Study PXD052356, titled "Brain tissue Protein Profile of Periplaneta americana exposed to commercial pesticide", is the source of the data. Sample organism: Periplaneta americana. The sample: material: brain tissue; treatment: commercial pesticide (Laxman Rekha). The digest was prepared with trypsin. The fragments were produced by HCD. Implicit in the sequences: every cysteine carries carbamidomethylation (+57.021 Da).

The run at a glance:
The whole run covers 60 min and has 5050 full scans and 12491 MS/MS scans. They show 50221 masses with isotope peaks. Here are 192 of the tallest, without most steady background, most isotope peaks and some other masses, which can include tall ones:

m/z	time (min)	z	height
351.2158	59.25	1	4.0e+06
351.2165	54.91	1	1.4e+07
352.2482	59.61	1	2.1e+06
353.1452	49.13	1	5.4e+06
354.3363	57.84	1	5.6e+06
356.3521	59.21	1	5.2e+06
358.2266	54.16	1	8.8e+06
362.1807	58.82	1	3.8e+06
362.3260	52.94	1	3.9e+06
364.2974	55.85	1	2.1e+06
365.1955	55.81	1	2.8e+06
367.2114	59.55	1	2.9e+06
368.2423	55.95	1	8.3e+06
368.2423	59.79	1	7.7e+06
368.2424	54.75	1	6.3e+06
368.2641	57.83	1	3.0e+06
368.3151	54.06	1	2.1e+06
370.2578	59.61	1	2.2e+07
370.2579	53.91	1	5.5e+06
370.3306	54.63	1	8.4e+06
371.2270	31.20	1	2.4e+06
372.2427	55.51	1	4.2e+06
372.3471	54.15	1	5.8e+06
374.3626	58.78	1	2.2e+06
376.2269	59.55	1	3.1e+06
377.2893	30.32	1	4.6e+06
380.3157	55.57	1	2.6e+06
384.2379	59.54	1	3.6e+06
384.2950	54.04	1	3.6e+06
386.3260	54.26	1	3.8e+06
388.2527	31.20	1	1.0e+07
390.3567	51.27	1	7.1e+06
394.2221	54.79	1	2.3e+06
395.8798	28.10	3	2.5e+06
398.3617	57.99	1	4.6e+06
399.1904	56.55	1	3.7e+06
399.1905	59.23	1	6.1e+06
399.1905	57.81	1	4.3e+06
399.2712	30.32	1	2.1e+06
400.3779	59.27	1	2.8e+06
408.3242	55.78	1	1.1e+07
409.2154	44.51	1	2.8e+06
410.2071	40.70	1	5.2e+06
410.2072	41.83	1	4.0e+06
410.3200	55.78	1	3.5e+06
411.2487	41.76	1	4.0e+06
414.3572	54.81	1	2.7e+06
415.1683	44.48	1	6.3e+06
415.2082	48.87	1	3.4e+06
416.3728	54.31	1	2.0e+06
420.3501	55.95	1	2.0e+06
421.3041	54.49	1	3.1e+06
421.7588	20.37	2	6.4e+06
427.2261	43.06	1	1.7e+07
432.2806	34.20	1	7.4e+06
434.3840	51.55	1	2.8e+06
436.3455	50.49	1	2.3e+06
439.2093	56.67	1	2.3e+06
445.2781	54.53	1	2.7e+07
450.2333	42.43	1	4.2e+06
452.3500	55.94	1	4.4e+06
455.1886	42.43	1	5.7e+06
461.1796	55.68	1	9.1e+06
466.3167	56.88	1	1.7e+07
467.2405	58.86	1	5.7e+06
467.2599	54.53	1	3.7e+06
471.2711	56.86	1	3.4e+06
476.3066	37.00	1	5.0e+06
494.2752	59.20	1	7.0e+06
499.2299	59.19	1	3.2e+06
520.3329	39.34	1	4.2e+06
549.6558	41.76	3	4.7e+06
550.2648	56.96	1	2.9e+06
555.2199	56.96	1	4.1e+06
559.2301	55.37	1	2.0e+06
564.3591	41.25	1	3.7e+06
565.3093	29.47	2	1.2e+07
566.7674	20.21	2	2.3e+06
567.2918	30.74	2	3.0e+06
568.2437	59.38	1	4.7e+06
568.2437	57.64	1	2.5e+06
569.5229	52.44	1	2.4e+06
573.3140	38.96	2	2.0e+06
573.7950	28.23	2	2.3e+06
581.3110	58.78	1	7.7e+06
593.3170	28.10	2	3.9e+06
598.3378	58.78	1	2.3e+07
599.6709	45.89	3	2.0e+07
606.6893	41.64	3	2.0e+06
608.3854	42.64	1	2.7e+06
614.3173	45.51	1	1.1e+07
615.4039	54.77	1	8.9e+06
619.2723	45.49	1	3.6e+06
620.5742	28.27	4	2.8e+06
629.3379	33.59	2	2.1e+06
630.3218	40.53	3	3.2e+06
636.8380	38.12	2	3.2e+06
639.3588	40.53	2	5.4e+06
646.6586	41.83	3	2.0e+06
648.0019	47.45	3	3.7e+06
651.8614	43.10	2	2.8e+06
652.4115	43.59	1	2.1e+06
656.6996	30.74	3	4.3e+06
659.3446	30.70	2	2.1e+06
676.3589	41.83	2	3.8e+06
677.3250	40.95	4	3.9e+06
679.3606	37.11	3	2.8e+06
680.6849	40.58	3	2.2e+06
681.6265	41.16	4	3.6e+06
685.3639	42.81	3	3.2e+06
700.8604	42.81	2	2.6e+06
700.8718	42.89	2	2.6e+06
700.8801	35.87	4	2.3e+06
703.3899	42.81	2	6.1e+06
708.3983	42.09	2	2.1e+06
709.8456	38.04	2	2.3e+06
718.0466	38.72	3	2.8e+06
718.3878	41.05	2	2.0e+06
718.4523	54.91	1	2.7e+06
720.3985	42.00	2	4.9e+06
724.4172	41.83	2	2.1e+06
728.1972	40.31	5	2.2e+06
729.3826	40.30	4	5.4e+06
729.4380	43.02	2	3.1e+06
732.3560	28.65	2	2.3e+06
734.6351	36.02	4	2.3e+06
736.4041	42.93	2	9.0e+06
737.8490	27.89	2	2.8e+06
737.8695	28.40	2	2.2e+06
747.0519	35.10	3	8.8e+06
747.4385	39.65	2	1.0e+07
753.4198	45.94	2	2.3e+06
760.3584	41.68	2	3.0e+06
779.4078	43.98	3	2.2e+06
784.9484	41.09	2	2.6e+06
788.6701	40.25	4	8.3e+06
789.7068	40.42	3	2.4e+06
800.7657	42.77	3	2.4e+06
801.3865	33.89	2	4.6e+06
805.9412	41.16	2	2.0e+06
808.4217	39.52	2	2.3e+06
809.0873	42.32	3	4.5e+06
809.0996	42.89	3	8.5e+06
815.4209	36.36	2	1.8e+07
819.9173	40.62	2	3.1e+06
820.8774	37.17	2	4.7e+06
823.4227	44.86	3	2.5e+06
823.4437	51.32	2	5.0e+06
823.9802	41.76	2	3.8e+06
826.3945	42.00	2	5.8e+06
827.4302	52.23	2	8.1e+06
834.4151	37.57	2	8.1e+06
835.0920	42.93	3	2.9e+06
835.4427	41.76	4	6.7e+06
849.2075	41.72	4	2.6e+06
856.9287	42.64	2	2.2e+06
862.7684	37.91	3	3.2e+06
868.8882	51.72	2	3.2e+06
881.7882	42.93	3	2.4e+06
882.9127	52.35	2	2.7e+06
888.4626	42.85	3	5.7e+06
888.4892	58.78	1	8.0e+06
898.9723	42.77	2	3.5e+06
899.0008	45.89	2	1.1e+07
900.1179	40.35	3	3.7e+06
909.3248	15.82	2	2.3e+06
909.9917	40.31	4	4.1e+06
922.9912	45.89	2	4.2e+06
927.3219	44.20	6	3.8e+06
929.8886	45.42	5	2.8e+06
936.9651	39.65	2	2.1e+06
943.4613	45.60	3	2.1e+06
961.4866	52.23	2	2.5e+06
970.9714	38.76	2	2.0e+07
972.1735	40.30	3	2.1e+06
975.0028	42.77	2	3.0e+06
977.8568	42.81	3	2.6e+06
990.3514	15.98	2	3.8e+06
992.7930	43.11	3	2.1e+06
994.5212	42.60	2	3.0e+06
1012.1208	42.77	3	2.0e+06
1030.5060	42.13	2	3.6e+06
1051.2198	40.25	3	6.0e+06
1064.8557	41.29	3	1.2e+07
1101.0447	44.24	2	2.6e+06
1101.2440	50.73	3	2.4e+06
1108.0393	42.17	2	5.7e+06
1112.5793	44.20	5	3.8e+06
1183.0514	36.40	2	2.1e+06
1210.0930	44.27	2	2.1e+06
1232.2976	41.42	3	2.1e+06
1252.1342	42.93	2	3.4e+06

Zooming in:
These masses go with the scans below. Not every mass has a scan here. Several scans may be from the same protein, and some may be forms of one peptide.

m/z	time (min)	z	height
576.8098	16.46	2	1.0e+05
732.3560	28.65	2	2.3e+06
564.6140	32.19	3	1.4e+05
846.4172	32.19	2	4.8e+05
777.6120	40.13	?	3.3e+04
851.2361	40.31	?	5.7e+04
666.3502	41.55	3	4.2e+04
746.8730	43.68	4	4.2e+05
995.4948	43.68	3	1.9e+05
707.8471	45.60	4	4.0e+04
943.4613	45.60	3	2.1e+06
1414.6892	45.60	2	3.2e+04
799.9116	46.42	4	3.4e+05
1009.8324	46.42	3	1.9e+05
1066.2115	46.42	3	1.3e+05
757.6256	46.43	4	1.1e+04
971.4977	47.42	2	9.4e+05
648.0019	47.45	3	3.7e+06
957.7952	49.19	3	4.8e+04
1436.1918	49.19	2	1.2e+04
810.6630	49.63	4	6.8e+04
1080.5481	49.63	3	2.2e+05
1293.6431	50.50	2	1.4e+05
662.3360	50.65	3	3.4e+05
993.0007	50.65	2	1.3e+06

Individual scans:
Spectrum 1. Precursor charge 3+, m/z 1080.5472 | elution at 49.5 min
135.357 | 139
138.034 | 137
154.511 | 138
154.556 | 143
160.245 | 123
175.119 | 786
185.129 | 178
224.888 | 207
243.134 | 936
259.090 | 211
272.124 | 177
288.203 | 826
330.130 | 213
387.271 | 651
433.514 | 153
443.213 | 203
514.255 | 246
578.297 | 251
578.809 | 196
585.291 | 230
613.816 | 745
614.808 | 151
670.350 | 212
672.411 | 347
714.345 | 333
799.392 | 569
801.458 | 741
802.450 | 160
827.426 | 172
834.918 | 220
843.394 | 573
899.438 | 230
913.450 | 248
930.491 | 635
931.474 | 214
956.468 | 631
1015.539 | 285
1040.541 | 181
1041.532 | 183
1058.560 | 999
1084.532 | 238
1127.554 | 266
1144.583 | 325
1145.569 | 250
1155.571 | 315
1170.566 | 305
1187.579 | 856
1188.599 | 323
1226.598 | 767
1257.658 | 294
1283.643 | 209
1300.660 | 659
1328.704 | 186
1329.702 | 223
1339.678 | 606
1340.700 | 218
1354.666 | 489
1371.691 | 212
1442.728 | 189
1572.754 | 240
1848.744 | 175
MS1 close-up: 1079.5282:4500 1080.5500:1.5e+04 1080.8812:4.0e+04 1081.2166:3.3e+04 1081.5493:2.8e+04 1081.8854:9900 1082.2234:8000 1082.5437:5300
Candidate: LEVEKDELQAALEEAEAALEQEENK(carb)VLR
P(correct): 90%
From: Myosin heavy chain, muscle (ANN_16030, A0ABQ8SHU0)
Assigned peaks:
175.12  y1
185.13  internal AL
243.13  b2
259.09  internal EE
272.12  internal AEA
288.20  y2
330.13  internal EEA
387.27  y3
443.21  internal ALEE
578.30  b10++
585.29  y9-H2O++
613.82  b11++
670.35  b12++
672.41  y5
799.39  b14++
801.46  y6
834.92  b15++
843.39  b7
899.44  b16++
930.49  y7
1040.54  y8-H2O
1041.53  y8-NH3
1058.56  y8
1084.53  b9
1155.57  b10
1170.57  y9-NH3
1187.58  y9
1283.64  y10-NH3
1300.66  y10

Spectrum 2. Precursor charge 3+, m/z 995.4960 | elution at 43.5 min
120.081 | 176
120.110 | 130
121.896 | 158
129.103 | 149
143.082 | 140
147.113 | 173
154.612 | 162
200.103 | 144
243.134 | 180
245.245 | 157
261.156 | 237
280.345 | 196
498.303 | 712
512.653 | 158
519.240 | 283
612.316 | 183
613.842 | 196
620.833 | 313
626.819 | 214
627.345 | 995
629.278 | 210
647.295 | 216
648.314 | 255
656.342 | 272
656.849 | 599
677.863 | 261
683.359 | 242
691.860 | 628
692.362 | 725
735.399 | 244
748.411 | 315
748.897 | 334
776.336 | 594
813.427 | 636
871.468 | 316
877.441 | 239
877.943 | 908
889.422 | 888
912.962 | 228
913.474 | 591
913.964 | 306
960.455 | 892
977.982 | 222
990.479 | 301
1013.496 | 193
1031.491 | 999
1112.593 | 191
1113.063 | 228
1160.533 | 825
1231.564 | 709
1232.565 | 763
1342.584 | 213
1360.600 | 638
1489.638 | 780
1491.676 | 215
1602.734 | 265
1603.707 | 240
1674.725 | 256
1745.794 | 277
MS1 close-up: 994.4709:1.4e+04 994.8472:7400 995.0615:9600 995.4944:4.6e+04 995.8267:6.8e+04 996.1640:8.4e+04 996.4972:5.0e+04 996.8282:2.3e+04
Candidate: RLEVEKDELQAALEEAEAALEQEENK
P(correct): 99%
From: Myosin heavy chain, muscle (ANN_16030, A0ABQ8SHU0)
Assigned peaks:
129.10  y1-H2O
143.08  internal AA
147.11  y1
200.10  internal QA
261.16  y2
498.30  b4
519.24  y4
612.32  b10-NH3++
620.83  b10++
627.35  b5
629.28  y5-H2O
647.30  y5
656.34  b11++
683.36  b12-NH3++
691.86  b12++
692.36  b12++ M+1
748.41  b13++
776.34  y6
877.44  b15++
889.42  y7
912.96  b16++
960.46  y8
1013.50  y9-H2O
1031.49  y9
1112.59  b9
1160.53  y10
1231.56  y11
1232.57  y11 M+1
1342.58  y12-H2O
1360.60  y12
1489.64  y13
1602.73  y14

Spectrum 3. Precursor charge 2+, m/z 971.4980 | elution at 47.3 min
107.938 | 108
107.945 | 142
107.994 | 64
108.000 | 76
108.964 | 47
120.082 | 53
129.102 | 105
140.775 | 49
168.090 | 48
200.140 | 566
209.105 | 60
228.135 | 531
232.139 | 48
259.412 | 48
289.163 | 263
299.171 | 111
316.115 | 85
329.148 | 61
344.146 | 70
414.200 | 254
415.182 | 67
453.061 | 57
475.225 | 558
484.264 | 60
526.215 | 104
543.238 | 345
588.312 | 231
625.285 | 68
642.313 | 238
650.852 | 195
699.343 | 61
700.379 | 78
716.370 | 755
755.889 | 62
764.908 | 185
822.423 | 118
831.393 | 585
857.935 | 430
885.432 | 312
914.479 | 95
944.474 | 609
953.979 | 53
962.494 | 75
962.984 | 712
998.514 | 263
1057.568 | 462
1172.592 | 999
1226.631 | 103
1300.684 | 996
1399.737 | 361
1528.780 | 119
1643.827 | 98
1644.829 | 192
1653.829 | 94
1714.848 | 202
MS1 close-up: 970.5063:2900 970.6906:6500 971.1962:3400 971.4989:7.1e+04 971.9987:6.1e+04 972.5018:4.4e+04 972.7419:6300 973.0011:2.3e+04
Candidate: NLADEVKDLLDQIGEGGR
P(correct): 99%
From: Myosin heavy chain, muscle (ANN_16030, A0ABQ8SHU0)
Assigned peaks:
200.14  a2
228.14  b2
232.14  y2
289.16  y3
299.17  b3
316.12  internal ADE
344.15  internal DEV
414.20  b4
415.18  internal ADEV
475.23  y5
526.22  b5-NH3
543.24  b5
588.31  y6
625.29  b6-NH3
642.31  b6
650.85  y12++
699.34  y7-NH3
700.38  y13++
716.37  y7
755.89  y14-H2O++
764.91  y14++
822.42  y15++
831.39  y8
857.94  y16++
885.43  b8
914.48  y17++
944.47  y9
962.49  precursor-H2O++
962.98  precursor-NH3++
998.51  b9
1057.57  y10
1172.59  y11
1226.63  b11
1300.68  y12
1399.74  y13
1528.78  y14
1643.83  y15
1644.83  y15 M+1
1653.83  b15
1714.85  y16

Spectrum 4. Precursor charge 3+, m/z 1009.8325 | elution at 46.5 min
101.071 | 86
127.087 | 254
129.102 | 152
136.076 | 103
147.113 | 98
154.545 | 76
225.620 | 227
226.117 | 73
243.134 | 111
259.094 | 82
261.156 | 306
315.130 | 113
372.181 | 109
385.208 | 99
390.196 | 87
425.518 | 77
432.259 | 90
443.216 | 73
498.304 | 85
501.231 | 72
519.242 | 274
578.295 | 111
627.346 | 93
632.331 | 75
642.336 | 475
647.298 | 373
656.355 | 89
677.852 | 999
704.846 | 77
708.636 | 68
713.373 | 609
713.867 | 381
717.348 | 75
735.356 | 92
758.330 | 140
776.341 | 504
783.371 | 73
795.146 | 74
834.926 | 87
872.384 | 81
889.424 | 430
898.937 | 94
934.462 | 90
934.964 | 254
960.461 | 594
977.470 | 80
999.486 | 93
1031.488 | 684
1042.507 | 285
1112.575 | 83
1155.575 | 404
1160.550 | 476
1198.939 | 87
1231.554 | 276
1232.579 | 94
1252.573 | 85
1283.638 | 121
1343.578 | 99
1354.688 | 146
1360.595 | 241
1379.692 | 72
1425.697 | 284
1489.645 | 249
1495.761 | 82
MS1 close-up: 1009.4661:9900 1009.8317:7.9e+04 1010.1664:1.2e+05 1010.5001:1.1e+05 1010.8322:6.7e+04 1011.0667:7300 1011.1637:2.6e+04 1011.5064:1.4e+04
Relative to scan 2, the neutral mass is about 43.01 Da heavier. The peaks in common include that scan's y4, y5, y6, y7, y8, y9, y10 and y13. Shifted by that mass, divided by the ion's charge: scan 2's b10++ to 642.34, b11++ to 677.85, b12++ to 713.37, b16++ to 934.46.
Candidate: RLEVEK(carb)DELQAALEEAEAALEQEENK
P(correct): 90%
From: Myosin heavy chain, muscle (ANN_16030, A0ABQ8SHU0)
Assigned peaks:
101.07  immonium Q
127.09  b2-NH3++
129.10  y1-H2O
147.11  y1
243.13  internal LE
259.09  internal EE
261.16  y2
372.18  y3-H2O
385.21  internal AALE
390.20  y3
498.30  b4
501.23  y4-H2O
519.24  y4
578.30  b9++
627.35  b5
642.34  b10++
647.30  y5
677.85  b11++
704.85  b12-NH3++
713.37  b12++
758.33  y6-H2O
776.34  y6
872.38  y7-NH3
889.42  y7
934.46  b16++
960.46  y8
1031.49  y9
1042.51  b8
1160.55  y10
1283.64  b10
1343.58  y12-NH3
1354.69  b11
1489.65  y13

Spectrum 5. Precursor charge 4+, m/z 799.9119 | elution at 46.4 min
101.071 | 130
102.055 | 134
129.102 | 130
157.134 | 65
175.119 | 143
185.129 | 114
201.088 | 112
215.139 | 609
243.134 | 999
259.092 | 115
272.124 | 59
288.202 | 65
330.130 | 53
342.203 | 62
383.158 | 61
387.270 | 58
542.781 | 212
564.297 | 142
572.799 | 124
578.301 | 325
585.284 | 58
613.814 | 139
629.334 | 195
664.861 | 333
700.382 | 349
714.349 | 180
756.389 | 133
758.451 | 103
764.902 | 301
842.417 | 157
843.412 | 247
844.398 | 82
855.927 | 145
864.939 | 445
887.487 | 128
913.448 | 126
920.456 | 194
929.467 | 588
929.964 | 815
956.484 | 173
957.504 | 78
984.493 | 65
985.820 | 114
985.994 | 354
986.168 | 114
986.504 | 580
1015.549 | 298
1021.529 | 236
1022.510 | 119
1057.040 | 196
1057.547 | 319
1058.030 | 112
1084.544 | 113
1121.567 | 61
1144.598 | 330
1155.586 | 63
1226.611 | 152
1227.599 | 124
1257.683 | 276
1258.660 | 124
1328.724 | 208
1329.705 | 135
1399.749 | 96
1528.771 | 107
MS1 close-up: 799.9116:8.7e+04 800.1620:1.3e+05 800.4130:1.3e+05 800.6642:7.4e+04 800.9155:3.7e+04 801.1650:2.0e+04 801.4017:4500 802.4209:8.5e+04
Compared with scan 1, the neutral mass is about 43.00 Da lighter. Recurring here: scan 1's b7, b9, b10, b10++, b11++, y1, y2 and y3. Shifted by that mass: that scan's y6 to 758.45, y7 to 887.49, y8 to 1015.55, y9 to 1144.60, y10 to 1257.68.
Candidate: LEVEKDELQAALEEAEAALEQEENKVLR
P(correct): 99%
From: Myosin heavy chain, muscle (ANN_16030, A0ABQ8SHU0)
Assigned peaks:
101.07  immonium Q
102.06  immonium E
157.13  internal AL-CO
175.12  y1
185.13  internal AL
201.09  internal EA
215.14  a2
243.13  b2
259.09  internal EE
272.12  internal AEA
288.20  y2
330.13  internal EEA
342.20  b3
387.27  y3
542.78  b9++
564.30  y9-NH3++
572.80  y9++
578.30  b10++
613.81  b11++
629.33  y10++
664.86  y11++
700.38  y12++
756.39  y13-NH3++
758.45  y6
764.90  y13++
843.41  b7
855.93  y15-H2O++
864.94  y15++
887.49  y7
920.46  y16-H2O++
929.47  y16++
929.96  y16++ M+1
956.48  b8
985.99  y17++
986.50  y17++ M+1
1015.55  y8
1021.53  y18++
1057.04  y19++
1057.55  y19++ M+1
1084.54  b9
1144.60  y9
1155.59  b10
1226.61  b11
1257.68  y10
1328.72  y11
1399.75  y12
1528.77  y13

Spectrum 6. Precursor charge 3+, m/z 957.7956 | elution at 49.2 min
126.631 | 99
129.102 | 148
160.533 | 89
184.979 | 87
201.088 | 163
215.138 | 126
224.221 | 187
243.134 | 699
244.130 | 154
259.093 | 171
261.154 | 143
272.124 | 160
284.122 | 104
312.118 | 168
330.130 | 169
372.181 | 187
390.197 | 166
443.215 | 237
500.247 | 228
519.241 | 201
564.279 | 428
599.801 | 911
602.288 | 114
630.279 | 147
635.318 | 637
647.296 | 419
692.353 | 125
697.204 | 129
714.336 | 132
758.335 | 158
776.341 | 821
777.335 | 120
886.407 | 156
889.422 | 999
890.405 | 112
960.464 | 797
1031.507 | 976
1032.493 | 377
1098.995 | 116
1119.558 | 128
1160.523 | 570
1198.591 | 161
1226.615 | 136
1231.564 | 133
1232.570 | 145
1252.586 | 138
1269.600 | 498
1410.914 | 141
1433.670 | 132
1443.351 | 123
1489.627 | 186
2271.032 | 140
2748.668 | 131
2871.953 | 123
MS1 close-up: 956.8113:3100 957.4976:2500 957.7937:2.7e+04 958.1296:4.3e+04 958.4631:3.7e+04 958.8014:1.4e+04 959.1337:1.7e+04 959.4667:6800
Against scan 4, the neutral mass is about 156.11 Da lighter. The peaks in common include scan 4's y2, y3, y4, y5, y6, y7, y8 and y9. Shifted by that mass, divided by the ion's charge: scan 4's b8 to 886.41 (b7 here), b9++ to 500.25 (b8++ here), b10++ to 564.28 (b9++ here), b11 to 1198.59 (b10 here), b11++ to 599.80 (b10++ here).
Candidate: LEVEK(carb)DELQAALEEAEAALEQEENK
P(correct): 85%
From: Myosin heavy chain, muscle (ANN_16030, A0ABQ8SHU0)
Assigned peaks:
129.10  y1-H2O
201.09  internal EA
215.14  a2
243.13  b2
244.13  y2-NH3
259.09  internal EE
261.15  y2
272.12  internal AEA
312.12  internal EEA-H2O
330.13  internal EEA
372.18  y3-H2O
390.20  y3
443.22  internal ALEE
500.25  b8++
519.24  y4
564.28  b9++
599.80  b10++
630.28  y5-NH3
635.32  b11++
647.30  y5
758.34  y6-H2O
776.34  y6
886.41  b7
889.42  y7
960.46  y8
1031.51  y9
1160.52  y10
1198.59  b10
1231.56  y11
1232.57  b22-H2O++
1252.59  b11-NH3

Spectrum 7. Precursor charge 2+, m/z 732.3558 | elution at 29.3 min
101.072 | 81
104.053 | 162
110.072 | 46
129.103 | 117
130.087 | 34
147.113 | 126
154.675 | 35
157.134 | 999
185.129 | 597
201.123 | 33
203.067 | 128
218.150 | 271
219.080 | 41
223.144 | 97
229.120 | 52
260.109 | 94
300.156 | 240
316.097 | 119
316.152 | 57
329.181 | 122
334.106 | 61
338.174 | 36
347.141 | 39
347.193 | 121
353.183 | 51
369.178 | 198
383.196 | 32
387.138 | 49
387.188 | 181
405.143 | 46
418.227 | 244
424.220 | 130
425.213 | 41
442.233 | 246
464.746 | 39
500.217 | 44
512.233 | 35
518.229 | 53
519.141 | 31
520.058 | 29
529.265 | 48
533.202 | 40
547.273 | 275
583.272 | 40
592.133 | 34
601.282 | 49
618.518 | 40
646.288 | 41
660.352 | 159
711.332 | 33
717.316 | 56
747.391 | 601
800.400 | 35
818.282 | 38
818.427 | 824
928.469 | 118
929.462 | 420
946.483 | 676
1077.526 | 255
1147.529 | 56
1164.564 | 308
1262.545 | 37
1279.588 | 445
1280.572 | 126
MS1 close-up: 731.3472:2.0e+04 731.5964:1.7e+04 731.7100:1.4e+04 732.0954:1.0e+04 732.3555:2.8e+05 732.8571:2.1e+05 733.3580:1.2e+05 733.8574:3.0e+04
Candidate: ALDSMQASLEAEAK
P(correct): 99%
From: Myosin heavy chain, muscle (ANN_16030, A0ABQ8SHU0)
Assigned peaks:
101.07  immonium Q
104.05  immonium M
129.10  y1-H2O
130.09  y1-NH3
147.11  y1
157.13  a2
185.13  b2
201.12  y2-NH3
203.07  internal DS
218.15  y2
219.08  internal SM
229.12  internal LD
260.11  internal MQ
300.16  b3
316.10  internal DSM-H2O
316.15  internal LDS
329.18  y3-H2O
334.11  internal DSM
347.14  internal SMQ
347.19  y3
369.18  b4-H2O
387.19  b4
418.23  y4
500.22  b5-H2O
518.23  b5
529.27  y5-H2O
547.27  y5
646.29  b6
660.35  y6
747.39  y7
818.43  y8
928.47  y9-H2O
929.46  y9-NH3
946.48  y9
1077.53  y10
1147.53  y11-NH3
1164.56  y11
1279.59  y12

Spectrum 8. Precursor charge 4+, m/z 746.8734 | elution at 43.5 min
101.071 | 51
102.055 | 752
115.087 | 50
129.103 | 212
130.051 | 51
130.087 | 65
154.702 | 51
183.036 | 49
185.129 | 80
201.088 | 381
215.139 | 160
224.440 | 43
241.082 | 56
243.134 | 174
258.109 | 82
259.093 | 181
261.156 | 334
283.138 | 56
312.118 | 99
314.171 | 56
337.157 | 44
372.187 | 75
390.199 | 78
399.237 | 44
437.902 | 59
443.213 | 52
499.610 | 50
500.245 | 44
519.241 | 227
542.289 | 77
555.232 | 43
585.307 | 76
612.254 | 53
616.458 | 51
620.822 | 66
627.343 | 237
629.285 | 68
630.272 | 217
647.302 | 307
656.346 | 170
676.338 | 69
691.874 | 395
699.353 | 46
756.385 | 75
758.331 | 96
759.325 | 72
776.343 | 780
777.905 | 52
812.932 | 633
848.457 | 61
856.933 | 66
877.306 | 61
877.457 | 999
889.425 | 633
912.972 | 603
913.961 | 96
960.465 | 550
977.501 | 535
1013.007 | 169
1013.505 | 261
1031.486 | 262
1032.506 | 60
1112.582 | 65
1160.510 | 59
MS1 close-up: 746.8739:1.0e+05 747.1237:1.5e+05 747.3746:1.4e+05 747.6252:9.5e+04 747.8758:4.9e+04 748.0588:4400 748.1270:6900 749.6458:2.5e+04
Same neutral mass as scan 2, at another charge and at about the same time. Shared peaks include scan 2's b16++, y2, y4, y5, y6, y7, y8 and y9.
Candidate: RLEVEKDELQAALEEAEAALEQEENK
P(correct): 99%
From: Myosin heavy chain, muscle (ANN_16030, A0ABQ8SHU0)
Assigned peaks:
101.07  immonium Q
102.06  immonium E
129.10  y1-H2O
130.09  y1-NH3
185.13  internal AL
201.09  internal EA
215.14  internal LE-CO
241.08  internal EE-H2O
243.13  internal LE
258.11  internal EQ
259.09  internal EE
261.16  y2
314.17  b5++
372.19  y3-H2O
390.20  y3
399.24  b3
437.90  b11+++
443.21  internal ALEE
519.24  y4
542.29  b14+++
585.31  b15+++
620.82  b10++
627.34  b5
629.29  y5-H2O
630.27  y5-NH3
647.30  y5
656.35  b11++
691.87  b12++
699.35  b19+++
758.33  y6-H2O
759.33  y6-NH3
776.34  y6
812.93  b14++
877.46  b15++
889.43  y7
912.97  b16++
960.47  y8
977.50  b17++
1013.01  b18++
1013.51  y9-H2O
1031.49  y9
1112.58  b9

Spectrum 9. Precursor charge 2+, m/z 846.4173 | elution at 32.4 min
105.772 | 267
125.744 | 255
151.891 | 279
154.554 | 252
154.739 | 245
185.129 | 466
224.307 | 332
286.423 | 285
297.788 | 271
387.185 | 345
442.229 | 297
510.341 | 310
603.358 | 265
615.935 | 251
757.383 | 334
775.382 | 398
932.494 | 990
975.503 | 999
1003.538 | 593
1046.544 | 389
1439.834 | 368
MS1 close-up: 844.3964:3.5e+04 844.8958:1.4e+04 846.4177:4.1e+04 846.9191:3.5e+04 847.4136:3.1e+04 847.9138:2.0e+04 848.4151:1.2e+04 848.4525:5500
Candidate: ALDSMQASLEAEAK(carb)GK
P(correct): 30%
Other contenders: ALDSMQASLEAEAKGK(carb) - 5%
From: Myosin heavy chain, muscle (ANN_16030, A0ABQ8SHU0), if the peptide is right
Assigned peaks, taking the likeliest candidate:
185.13  b2
387.19  b4
757.38  y7-H2O
775.38  y7
975.50  y9
1046.54  y10

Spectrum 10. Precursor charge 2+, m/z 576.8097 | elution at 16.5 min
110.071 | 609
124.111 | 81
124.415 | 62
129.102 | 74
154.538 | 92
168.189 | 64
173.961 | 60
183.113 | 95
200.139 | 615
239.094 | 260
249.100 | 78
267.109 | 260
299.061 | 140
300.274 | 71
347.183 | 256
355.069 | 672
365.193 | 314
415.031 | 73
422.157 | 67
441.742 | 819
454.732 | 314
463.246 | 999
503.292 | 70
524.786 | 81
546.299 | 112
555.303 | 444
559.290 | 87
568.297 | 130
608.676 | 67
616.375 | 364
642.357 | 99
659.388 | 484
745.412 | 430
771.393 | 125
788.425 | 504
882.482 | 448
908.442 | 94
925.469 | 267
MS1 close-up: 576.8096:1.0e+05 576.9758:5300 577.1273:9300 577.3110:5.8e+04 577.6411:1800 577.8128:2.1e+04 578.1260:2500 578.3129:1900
Candidate: NIHEIEK(carb)AR
P(correct): 80%
From: Myosin heavy chain, muscle (ANN_16030, A0ABQ8SHU0), if the peptide is right
Assigned peaks:
110.07  immonium H
200.14  a2
249.10  internal HE-H2O
267.11  internal HE
347.18  b3-H2O
365.19  b3
454.73  y7-NH3++
463.25  y7++
546.30  y4
568.30  precursor-NH3++
642.36  y5-NH3
659.39  y5
771.39  y6-NH3
788.43  y6

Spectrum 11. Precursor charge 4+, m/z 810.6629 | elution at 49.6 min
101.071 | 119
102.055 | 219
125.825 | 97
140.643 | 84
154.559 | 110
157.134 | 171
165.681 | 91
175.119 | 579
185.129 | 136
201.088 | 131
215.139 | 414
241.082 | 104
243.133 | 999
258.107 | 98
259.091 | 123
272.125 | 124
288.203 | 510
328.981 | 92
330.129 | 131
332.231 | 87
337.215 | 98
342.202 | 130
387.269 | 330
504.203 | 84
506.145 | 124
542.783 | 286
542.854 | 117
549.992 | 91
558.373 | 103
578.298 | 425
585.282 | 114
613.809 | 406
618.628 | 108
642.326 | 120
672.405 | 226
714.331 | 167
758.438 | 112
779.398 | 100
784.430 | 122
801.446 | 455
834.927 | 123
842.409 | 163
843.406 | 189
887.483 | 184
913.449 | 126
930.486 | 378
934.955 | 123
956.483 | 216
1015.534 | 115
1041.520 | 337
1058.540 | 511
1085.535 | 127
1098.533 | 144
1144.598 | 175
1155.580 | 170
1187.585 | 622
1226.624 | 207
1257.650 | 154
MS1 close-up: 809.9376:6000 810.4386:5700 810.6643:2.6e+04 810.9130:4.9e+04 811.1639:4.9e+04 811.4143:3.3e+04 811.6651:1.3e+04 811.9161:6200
Same neutral mass as scan 1, in a different charge state and at about the same time. Recurring here: scan 1's y1, y2, y3, y5, y6, y7, y8 and y9.
Candidate: LEVEKDELQAALEEAEAALEQEENK(carb)VLR
P(correct): 90%
From: Myosin heavy chain, muscle (ANN_16030, A0ABQ8SHU0)
Assigned peaks:
101.07  immonium Q
102.06  immonium E
157.13  internal AL-CO
175.12  y1
185.13  internal AL
201.09  internal EA
215.14  a2
241.08  internal EE-H2O
243.13  b2
258.11  internal EQ
259.09  internal EE
272.13  internal AEA
288.20  y2
330.13  internal EEA
342.20  b3
387.27  y3
542.78  b9++
558.37  y4
578.30  b10++
613.81  b11++
642.33  y10-NH3++
672.41  y5
784.43  y6-NH3
801.45  y6
834.93  b15++
843.41  b7
930.49  y7
934.96  b17++
956.48  b8
1041.52  y8-NH3
1058.54  y8
1155.58  b10
1187.59  y9
1226.62  b11

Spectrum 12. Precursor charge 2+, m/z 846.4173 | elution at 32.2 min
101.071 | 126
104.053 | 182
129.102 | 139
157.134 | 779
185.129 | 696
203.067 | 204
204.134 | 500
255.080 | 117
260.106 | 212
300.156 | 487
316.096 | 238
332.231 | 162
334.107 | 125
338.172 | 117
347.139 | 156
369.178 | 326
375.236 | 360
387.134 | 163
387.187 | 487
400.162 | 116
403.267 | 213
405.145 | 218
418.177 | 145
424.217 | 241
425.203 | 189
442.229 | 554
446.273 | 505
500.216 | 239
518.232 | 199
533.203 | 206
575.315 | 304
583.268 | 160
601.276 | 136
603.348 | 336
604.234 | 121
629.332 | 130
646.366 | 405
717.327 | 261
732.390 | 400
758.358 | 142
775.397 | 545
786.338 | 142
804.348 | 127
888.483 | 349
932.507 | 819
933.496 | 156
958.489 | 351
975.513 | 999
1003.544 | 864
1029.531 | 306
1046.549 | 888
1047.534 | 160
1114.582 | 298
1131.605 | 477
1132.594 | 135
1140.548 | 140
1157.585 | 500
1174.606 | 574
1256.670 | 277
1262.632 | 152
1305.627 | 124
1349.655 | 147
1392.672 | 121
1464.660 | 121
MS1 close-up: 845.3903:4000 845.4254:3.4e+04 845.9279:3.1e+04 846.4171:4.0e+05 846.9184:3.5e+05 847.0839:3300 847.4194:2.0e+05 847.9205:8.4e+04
Relative to scan 7, the neutral mass is about 228.12 Da heavier. Recurring here: that scan's b2, b3, b4 and b5. Moved by the same mass: scan 7's y1 to 375.24 (y3 here), y2 to 446.27 (y4 here), y3 to 575.32 (y5 here), y5 to 775.40 (y7 here), y6 to 888.48 (y8 here).
Candidate: ALDSMQASLEAEAK(carb)GK
P(correct): 90%
From: Myosin heavy chain, muscle (ANN_16030, A0ABQ8SHU0)
Assigned peaks:
101.07  immonium Q
104.05  immonium M
129.10  y1-H2O
157.13  a2
185.13  b2
203.07  internal DS
204.13  y2
260.11  internal MQ
300.16  b3
316.10  internal DSM-H2O
334.11  internal DSM
347.14  internal SMQ
369.18  b4-H2O
375.24  y3
387.19  b4
418.18  internal SMQA
446.27  y4
500.22  b5-H2O
518.23  b5
575.32  y5
629.33  y6-NH3
717.33  b7
775.40  y7
786.34  b8-H2O
804.35  b8
888.48  y8
958.49  y9-NH3
975.51  y9
1029.53  y10-NH3
1046.55  y10
1157.59  y11-NH3
1174.61  y11
1392.67  y13

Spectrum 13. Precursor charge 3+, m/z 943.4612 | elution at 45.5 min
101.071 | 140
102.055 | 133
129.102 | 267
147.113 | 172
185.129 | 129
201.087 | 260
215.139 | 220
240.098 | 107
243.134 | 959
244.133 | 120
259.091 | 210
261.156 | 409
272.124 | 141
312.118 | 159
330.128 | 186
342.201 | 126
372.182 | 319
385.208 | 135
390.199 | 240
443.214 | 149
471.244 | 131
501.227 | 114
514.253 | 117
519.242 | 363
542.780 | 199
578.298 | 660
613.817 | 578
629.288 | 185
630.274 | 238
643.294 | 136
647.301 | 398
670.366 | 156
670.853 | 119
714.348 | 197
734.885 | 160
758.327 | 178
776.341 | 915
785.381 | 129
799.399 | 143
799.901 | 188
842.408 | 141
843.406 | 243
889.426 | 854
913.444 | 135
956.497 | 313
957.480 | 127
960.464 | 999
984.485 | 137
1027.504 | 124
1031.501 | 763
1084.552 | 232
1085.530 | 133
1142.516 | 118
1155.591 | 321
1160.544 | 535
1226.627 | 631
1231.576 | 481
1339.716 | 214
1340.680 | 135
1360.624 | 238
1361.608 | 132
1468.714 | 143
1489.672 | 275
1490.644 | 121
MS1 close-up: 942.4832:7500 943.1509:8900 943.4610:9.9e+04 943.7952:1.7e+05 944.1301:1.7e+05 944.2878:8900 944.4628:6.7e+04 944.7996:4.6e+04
Against scan 6, this peptide measures about 43.00 Da lighter. The peaks in common include that scan's y4, y5, y6, y7, y8, y9, y10 and y11. Moved by the same mass, divided by the ion's charge: scan 6's b7 to 843.41, b9++ to 542.78, b10 to 1155.59, b10++ to 578.30, b11++ to 613.82.
Candidate: LEVEKDELQAALEEAEAALEQEENK
P(correct): 99%
From: Myosin heavy chain, muscle (ANN_16030, A0ABQ8SHU0)
Assigned peaks:
101.07  immonium Q
102.06  immonium E
129.10  y1-H2O
147.11  y1
185.13  internal AL
201.09  internal EA
215.14  a2
243.13  b2
259.09  internal EE
261.16  y2
272.12  internal AEA
312.12  internal EEA-H2O
330.13  internal EEA
342.20  b3
385.21  internal AALE
390.20  y3
443.21  internal ALEE
471.24  b4
501.23  y4-H2O
519.24  y4
542.78  b9++
578.30  b10++
613.82  b11++
629.29  y5-H2O
630.27  y5-NH3
647.30  y5
670.37  b12++
734.89  b13++
758.33  y6-H2O
776.34  y6
799.40  b14++
799.90  b14++ M+1
843.41  b7
889.43  y7
956.50  b8
960.46  y8
984.49  y18-H2O++
1031.50  y9
1084.55  b9
1155.59  b10
1160.54  y10
1226.63  b11
1231.58  y11
1339.72  b12
1360.62  y12
1489.67  y13

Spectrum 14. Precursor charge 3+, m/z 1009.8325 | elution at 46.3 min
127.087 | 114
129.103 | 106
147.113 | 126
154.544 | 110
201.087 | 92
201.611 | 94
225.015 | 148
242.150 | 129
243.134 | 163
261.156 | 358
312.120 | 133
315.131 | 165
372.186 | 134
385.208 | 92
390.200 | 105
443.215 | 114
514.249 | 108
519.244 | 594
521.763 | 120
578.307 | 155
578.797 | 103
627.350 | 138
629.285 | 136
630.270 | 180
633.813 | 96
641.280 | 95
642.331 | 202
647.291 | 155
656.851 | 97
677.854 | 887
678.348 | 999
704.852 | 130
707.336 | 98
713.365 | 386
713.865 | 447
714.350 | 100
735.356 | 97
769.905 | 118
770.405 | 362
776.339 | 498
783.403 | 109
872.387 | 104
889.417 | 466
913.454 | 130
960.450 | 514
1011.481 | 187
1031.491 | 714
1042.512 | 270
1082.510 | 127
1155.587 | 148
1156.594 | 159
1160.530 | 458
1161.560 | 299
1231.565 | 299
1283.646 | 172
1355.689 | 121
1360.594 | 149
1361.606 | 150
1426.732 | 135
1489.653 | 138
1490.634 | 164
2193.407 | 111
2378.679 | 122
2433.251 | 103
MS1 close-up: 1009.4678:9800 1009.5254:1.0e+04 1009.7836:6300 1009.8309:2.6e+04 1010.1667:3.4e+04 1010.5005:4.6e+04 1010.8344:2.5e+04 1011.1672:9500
The same precursor as scan 4 and at about the same time. The peaks in common include scan 4's y4, y5, y6, y7, y8, y9, y10 and y13.
Candidate: RLEVEK(carb)DELQAALEEAEAALEQEENK
P(correct): 90%
From: Myosin heavy chain, muscle (ANN_16030, A0ABQ8SHU0)
Assigned peaks:
127.09  b2-NH3++
129.10  y1-H2O
147.11  y1
201.09  internal EA
242.15  internal LQ
243.13  internal LE
261.16  y2
372.19  y3-H2O
385.21  internal AALE
390.20  y3
519.24  y4
521.76  b8++
578.31  b9++
627.35  b5
629.29  y5-H2O
630.27  y5-NH3
633.81  b10-NH3++
642.33  b10++
647.29  y5
677.85  b11++
704.85  b12-NH3++
713.37  b12++
713.87  b12++ M+1
769.91  b13++
776.34  y6
872.39  y7-NH3
889.42  y7
913.45  b7
960.45  y8
1031.49  y9
1042.51  b8
1155.59  b9
1156.59  b9 M+1
1160.53  y10
1231.57  y11
1283.65  b10
1360.59  y12
1361.61  y12 M+1
1489.65  y13

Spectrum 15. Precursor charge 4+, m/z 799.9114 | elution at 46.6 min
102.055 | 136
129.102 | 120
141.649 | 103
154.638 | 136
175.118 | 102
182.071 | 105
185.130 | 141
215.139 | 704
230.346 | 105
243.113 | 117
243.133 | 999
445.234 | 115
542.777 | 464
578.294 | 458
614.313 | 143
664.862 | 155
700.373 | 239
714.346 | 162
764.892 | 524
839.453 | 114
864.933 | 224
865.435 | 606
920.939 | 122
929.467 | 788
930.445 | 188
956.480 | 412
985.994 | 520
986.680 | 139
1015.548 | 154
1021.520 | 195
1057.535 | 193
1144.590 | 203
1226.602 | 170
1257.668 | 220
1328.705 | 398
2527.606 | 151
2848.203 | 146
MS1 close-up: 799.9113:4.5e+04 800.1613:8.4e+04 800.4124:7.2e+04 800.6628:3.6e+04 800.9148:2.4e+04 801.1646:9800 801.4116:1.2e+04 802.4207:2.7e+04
The same precursor as scan 5 and at about the same time. Shared peaks include scan 5's y11, y11++, y12++, y13++, y15++, y16++, y17++ and y18++.
Candidate: LEVEKDELQAALEEAEAALEQEENKVLR
P(correct): 99%
From: Myosin heavy chain, muscle (ANN_16030, A0ABQ8SHU0)
Assigned peaks:
102.06  immonium E
175.12  y1
215.14  a2
243.13  b2
542.78  b9++
578.29  b10++
664.86  y11++
700.37  y12++
764.89  y13++
864.93  y15++
920.94  y16-NH3++
929.47  y16++
956.48  b8
985.99  y17++
1015.55  y8
1021.52  y18++
1144.59  y9
1226.60  b11
1257.67  y10
1328.71  y11

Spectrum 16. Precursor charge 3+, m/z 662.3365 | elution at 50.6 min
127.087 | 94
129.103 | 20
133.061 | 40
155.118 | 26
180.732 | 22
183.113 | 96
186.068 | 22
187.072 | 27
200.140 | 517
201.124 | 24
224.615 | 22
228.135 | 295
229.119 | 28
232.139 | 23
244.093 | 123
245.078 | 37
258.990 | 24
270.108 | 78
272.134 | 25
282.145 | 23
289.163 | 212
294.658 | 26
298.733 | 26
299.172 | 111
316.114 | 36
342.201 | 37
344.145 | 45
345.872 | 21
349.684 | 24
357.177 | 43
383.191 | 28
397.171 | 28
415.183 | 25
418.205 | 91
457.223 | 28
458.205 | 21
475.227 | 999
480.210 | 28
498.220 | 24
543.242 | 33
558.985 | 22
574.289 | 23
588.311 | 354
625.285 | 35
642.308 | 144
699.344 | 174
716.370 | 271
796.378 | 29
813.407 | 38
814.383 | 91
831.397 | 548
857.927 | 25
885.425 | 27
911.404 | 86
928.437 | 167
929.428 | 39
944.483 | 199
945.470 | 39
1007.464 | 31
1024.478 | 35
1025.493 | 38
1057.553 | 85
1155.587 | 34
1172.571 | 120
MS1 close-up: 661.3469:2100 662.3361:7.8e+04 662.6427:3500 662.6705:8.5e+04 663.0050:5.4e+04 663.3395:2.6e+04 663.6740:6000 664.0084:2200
Compared with scan 3, this peptide measures about 43.01 Da heavier. Shared peaks include scan 3's y2, y3, y5, y6, y7, y8, y9 and y10. Moved by the same mass: that scan's b8 to 928.44.
Candidate: NLADEVK(carb)DLLDQIGEGGR
P(correct): 90%
From: Myosin heavy chain, muscle (ANN_16030, A0ABQ8SHU0)
Assigned peaks:
187.07  internal AD
200.14  a2
201.12  internal EV-CO
228.14  b2
229.12  internal EV
232.14  y2
244.09  internal DQ
245.08  internal DE
272.13  y3-NH3
282.15  b3-NH3
289.16  y3
294.66  y6++
299.17  b3
316.11  internal ADE
342.20  internal DLL
344.15  internal DEV
349.68  y7-H2O++
357.18  internal LDQ
397.17  b4-NH3
415.18  internal ADEV
418.21  y4
458.21  y5-NH3
475.23  y5
543.24  b5
588.31  y6
625.29  b6-NH3
642.31  b6
699.34  b12++
716.37  y7
796.38  b7-NH3
813.41  b7
831.40  y8
911.40  b8-NH3
928.44  b8
944.48  y9
1057.55  y10

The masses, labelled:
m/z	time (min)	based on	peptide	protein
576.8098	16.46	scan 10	NIHEIEK(carb)AR (uncertain)	Myosin heavy chain, muscle (A0ABQ8SHU0), if the peptide is right
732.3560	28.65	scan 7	ALDSMQASLEAEAK	Myosin heavy chain, muscle (A0ABQ8SHU0)
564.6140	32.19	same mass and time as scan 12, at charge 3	ALDSMQASLEAEAK(carb)GK	Myosin heavy chain, muscle (A0ABQ8SHU0)
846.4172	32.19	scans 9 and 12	ALDSMQASLEAEAK(carb)GK	Myosin heavy chain, muscle (A0ABQ8SHU0)
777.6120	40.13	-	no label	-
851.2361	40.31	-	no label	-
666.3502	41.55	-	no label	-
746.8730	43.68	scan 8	RLEVEKDELQAALEEAEAALEQEENK	Myosin heavy chain, muscle (A0ABQ8SHU0)
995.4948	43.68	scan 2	RLEVEKDELQAALEEAEAALEQEENK	Myosin heavy chain, muscle (A0ABQ8SHU0)
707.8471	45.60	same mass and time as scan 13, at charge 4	LEVEKDELQAALEEAEAALEQEENK	Myosin heavy chain, muscle (A0ABQ8SHU0)
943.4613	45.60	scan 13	LEVEKDELQAALEEAEAALEQEENK	Myosin heavy chain, muscle (A0ABQ8SHU0)
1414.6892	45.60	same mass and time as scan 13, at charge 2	LEVEKDELQAALEEAEAALEQEENK	Myosin heavy chain, muscle (A0ABQ8SHU0)
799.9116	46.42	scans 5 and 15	LEVEKDELQAALEEAEAALEQEENKVLR	Myosin heavy chain, muscle (A0ABQ8SHU0)
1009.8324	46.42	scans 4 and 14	RLEVEK(carb)DELQAALEEAEAALEQEENK	Myosin heavy chain, muscle (A0ABQ8SHU0)
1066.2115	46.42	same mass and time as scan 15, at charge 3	LEVEKDELQAALEEAEAALEQEENKVLR	Myosin heavy chain, muscle (A0ABQ8SHU0)
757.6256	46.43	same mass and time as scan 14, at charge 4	RLEVEK(carb)DELQAALEEAEAALEQEENK	Myosin heavy chain, muscle (A0ABQ8SHU0)
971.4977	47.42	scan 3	NLADEVKDLLDQIGEGGR	Myosin heavy chain, muscle (A0ABQ8SHU0)
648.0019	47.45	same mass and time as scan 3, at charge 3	NLADEVKDLLDQIGEGGR	Myosin heavy chain, muscle (A0ABQ8SHU0)
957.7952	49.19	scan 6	LEVEK(carb)DELQAALEEAEAALEQEENK	Myosin heavy chain, muscle (A0ABQ8SHU0)
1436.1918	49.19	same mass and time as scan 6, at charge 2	LEVEK(carb)DELQAALEEAEAALEQEENK	Myosin heavy chain, muscle (A0ABQ8SHU0)
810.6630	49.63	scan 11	LEVEKDELQAALEEAEAALEQEENK(carb)VLR	Myosin heavy chain, muscle (A0ABQ8SHU0)
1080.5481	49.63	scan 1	LEVEKDELQAALEEAEAALEQEENK(carb)VLR	Myosin heavy chain, muscle (A0ABQ8SHU0)
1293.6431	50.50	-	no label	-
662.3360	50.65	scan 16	NLADEVK(carb)DLLDQIGEGGR	Myosin heavy chain, muscle (A0ABQ8SHU0)
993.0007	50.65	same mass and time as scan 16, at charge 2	NLADEVK(carb)DLLDQIGEGGR	Myosin heavy chain, muscle (A0ABQ8SHU0)

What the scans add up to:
- Scans 1, 2, 3, 4, 5, 6, 7, 8, 11, 12, 13, 14, 15 and 16: 6 peptides of Myosin heavy chain, muscle (ANN_16030, A0ABQ8SHU0). These scans cover residues 2188-2205, 2216-2244 and 2277-2292 of its 2648 residues. Scans 9 and 10 may belong here too.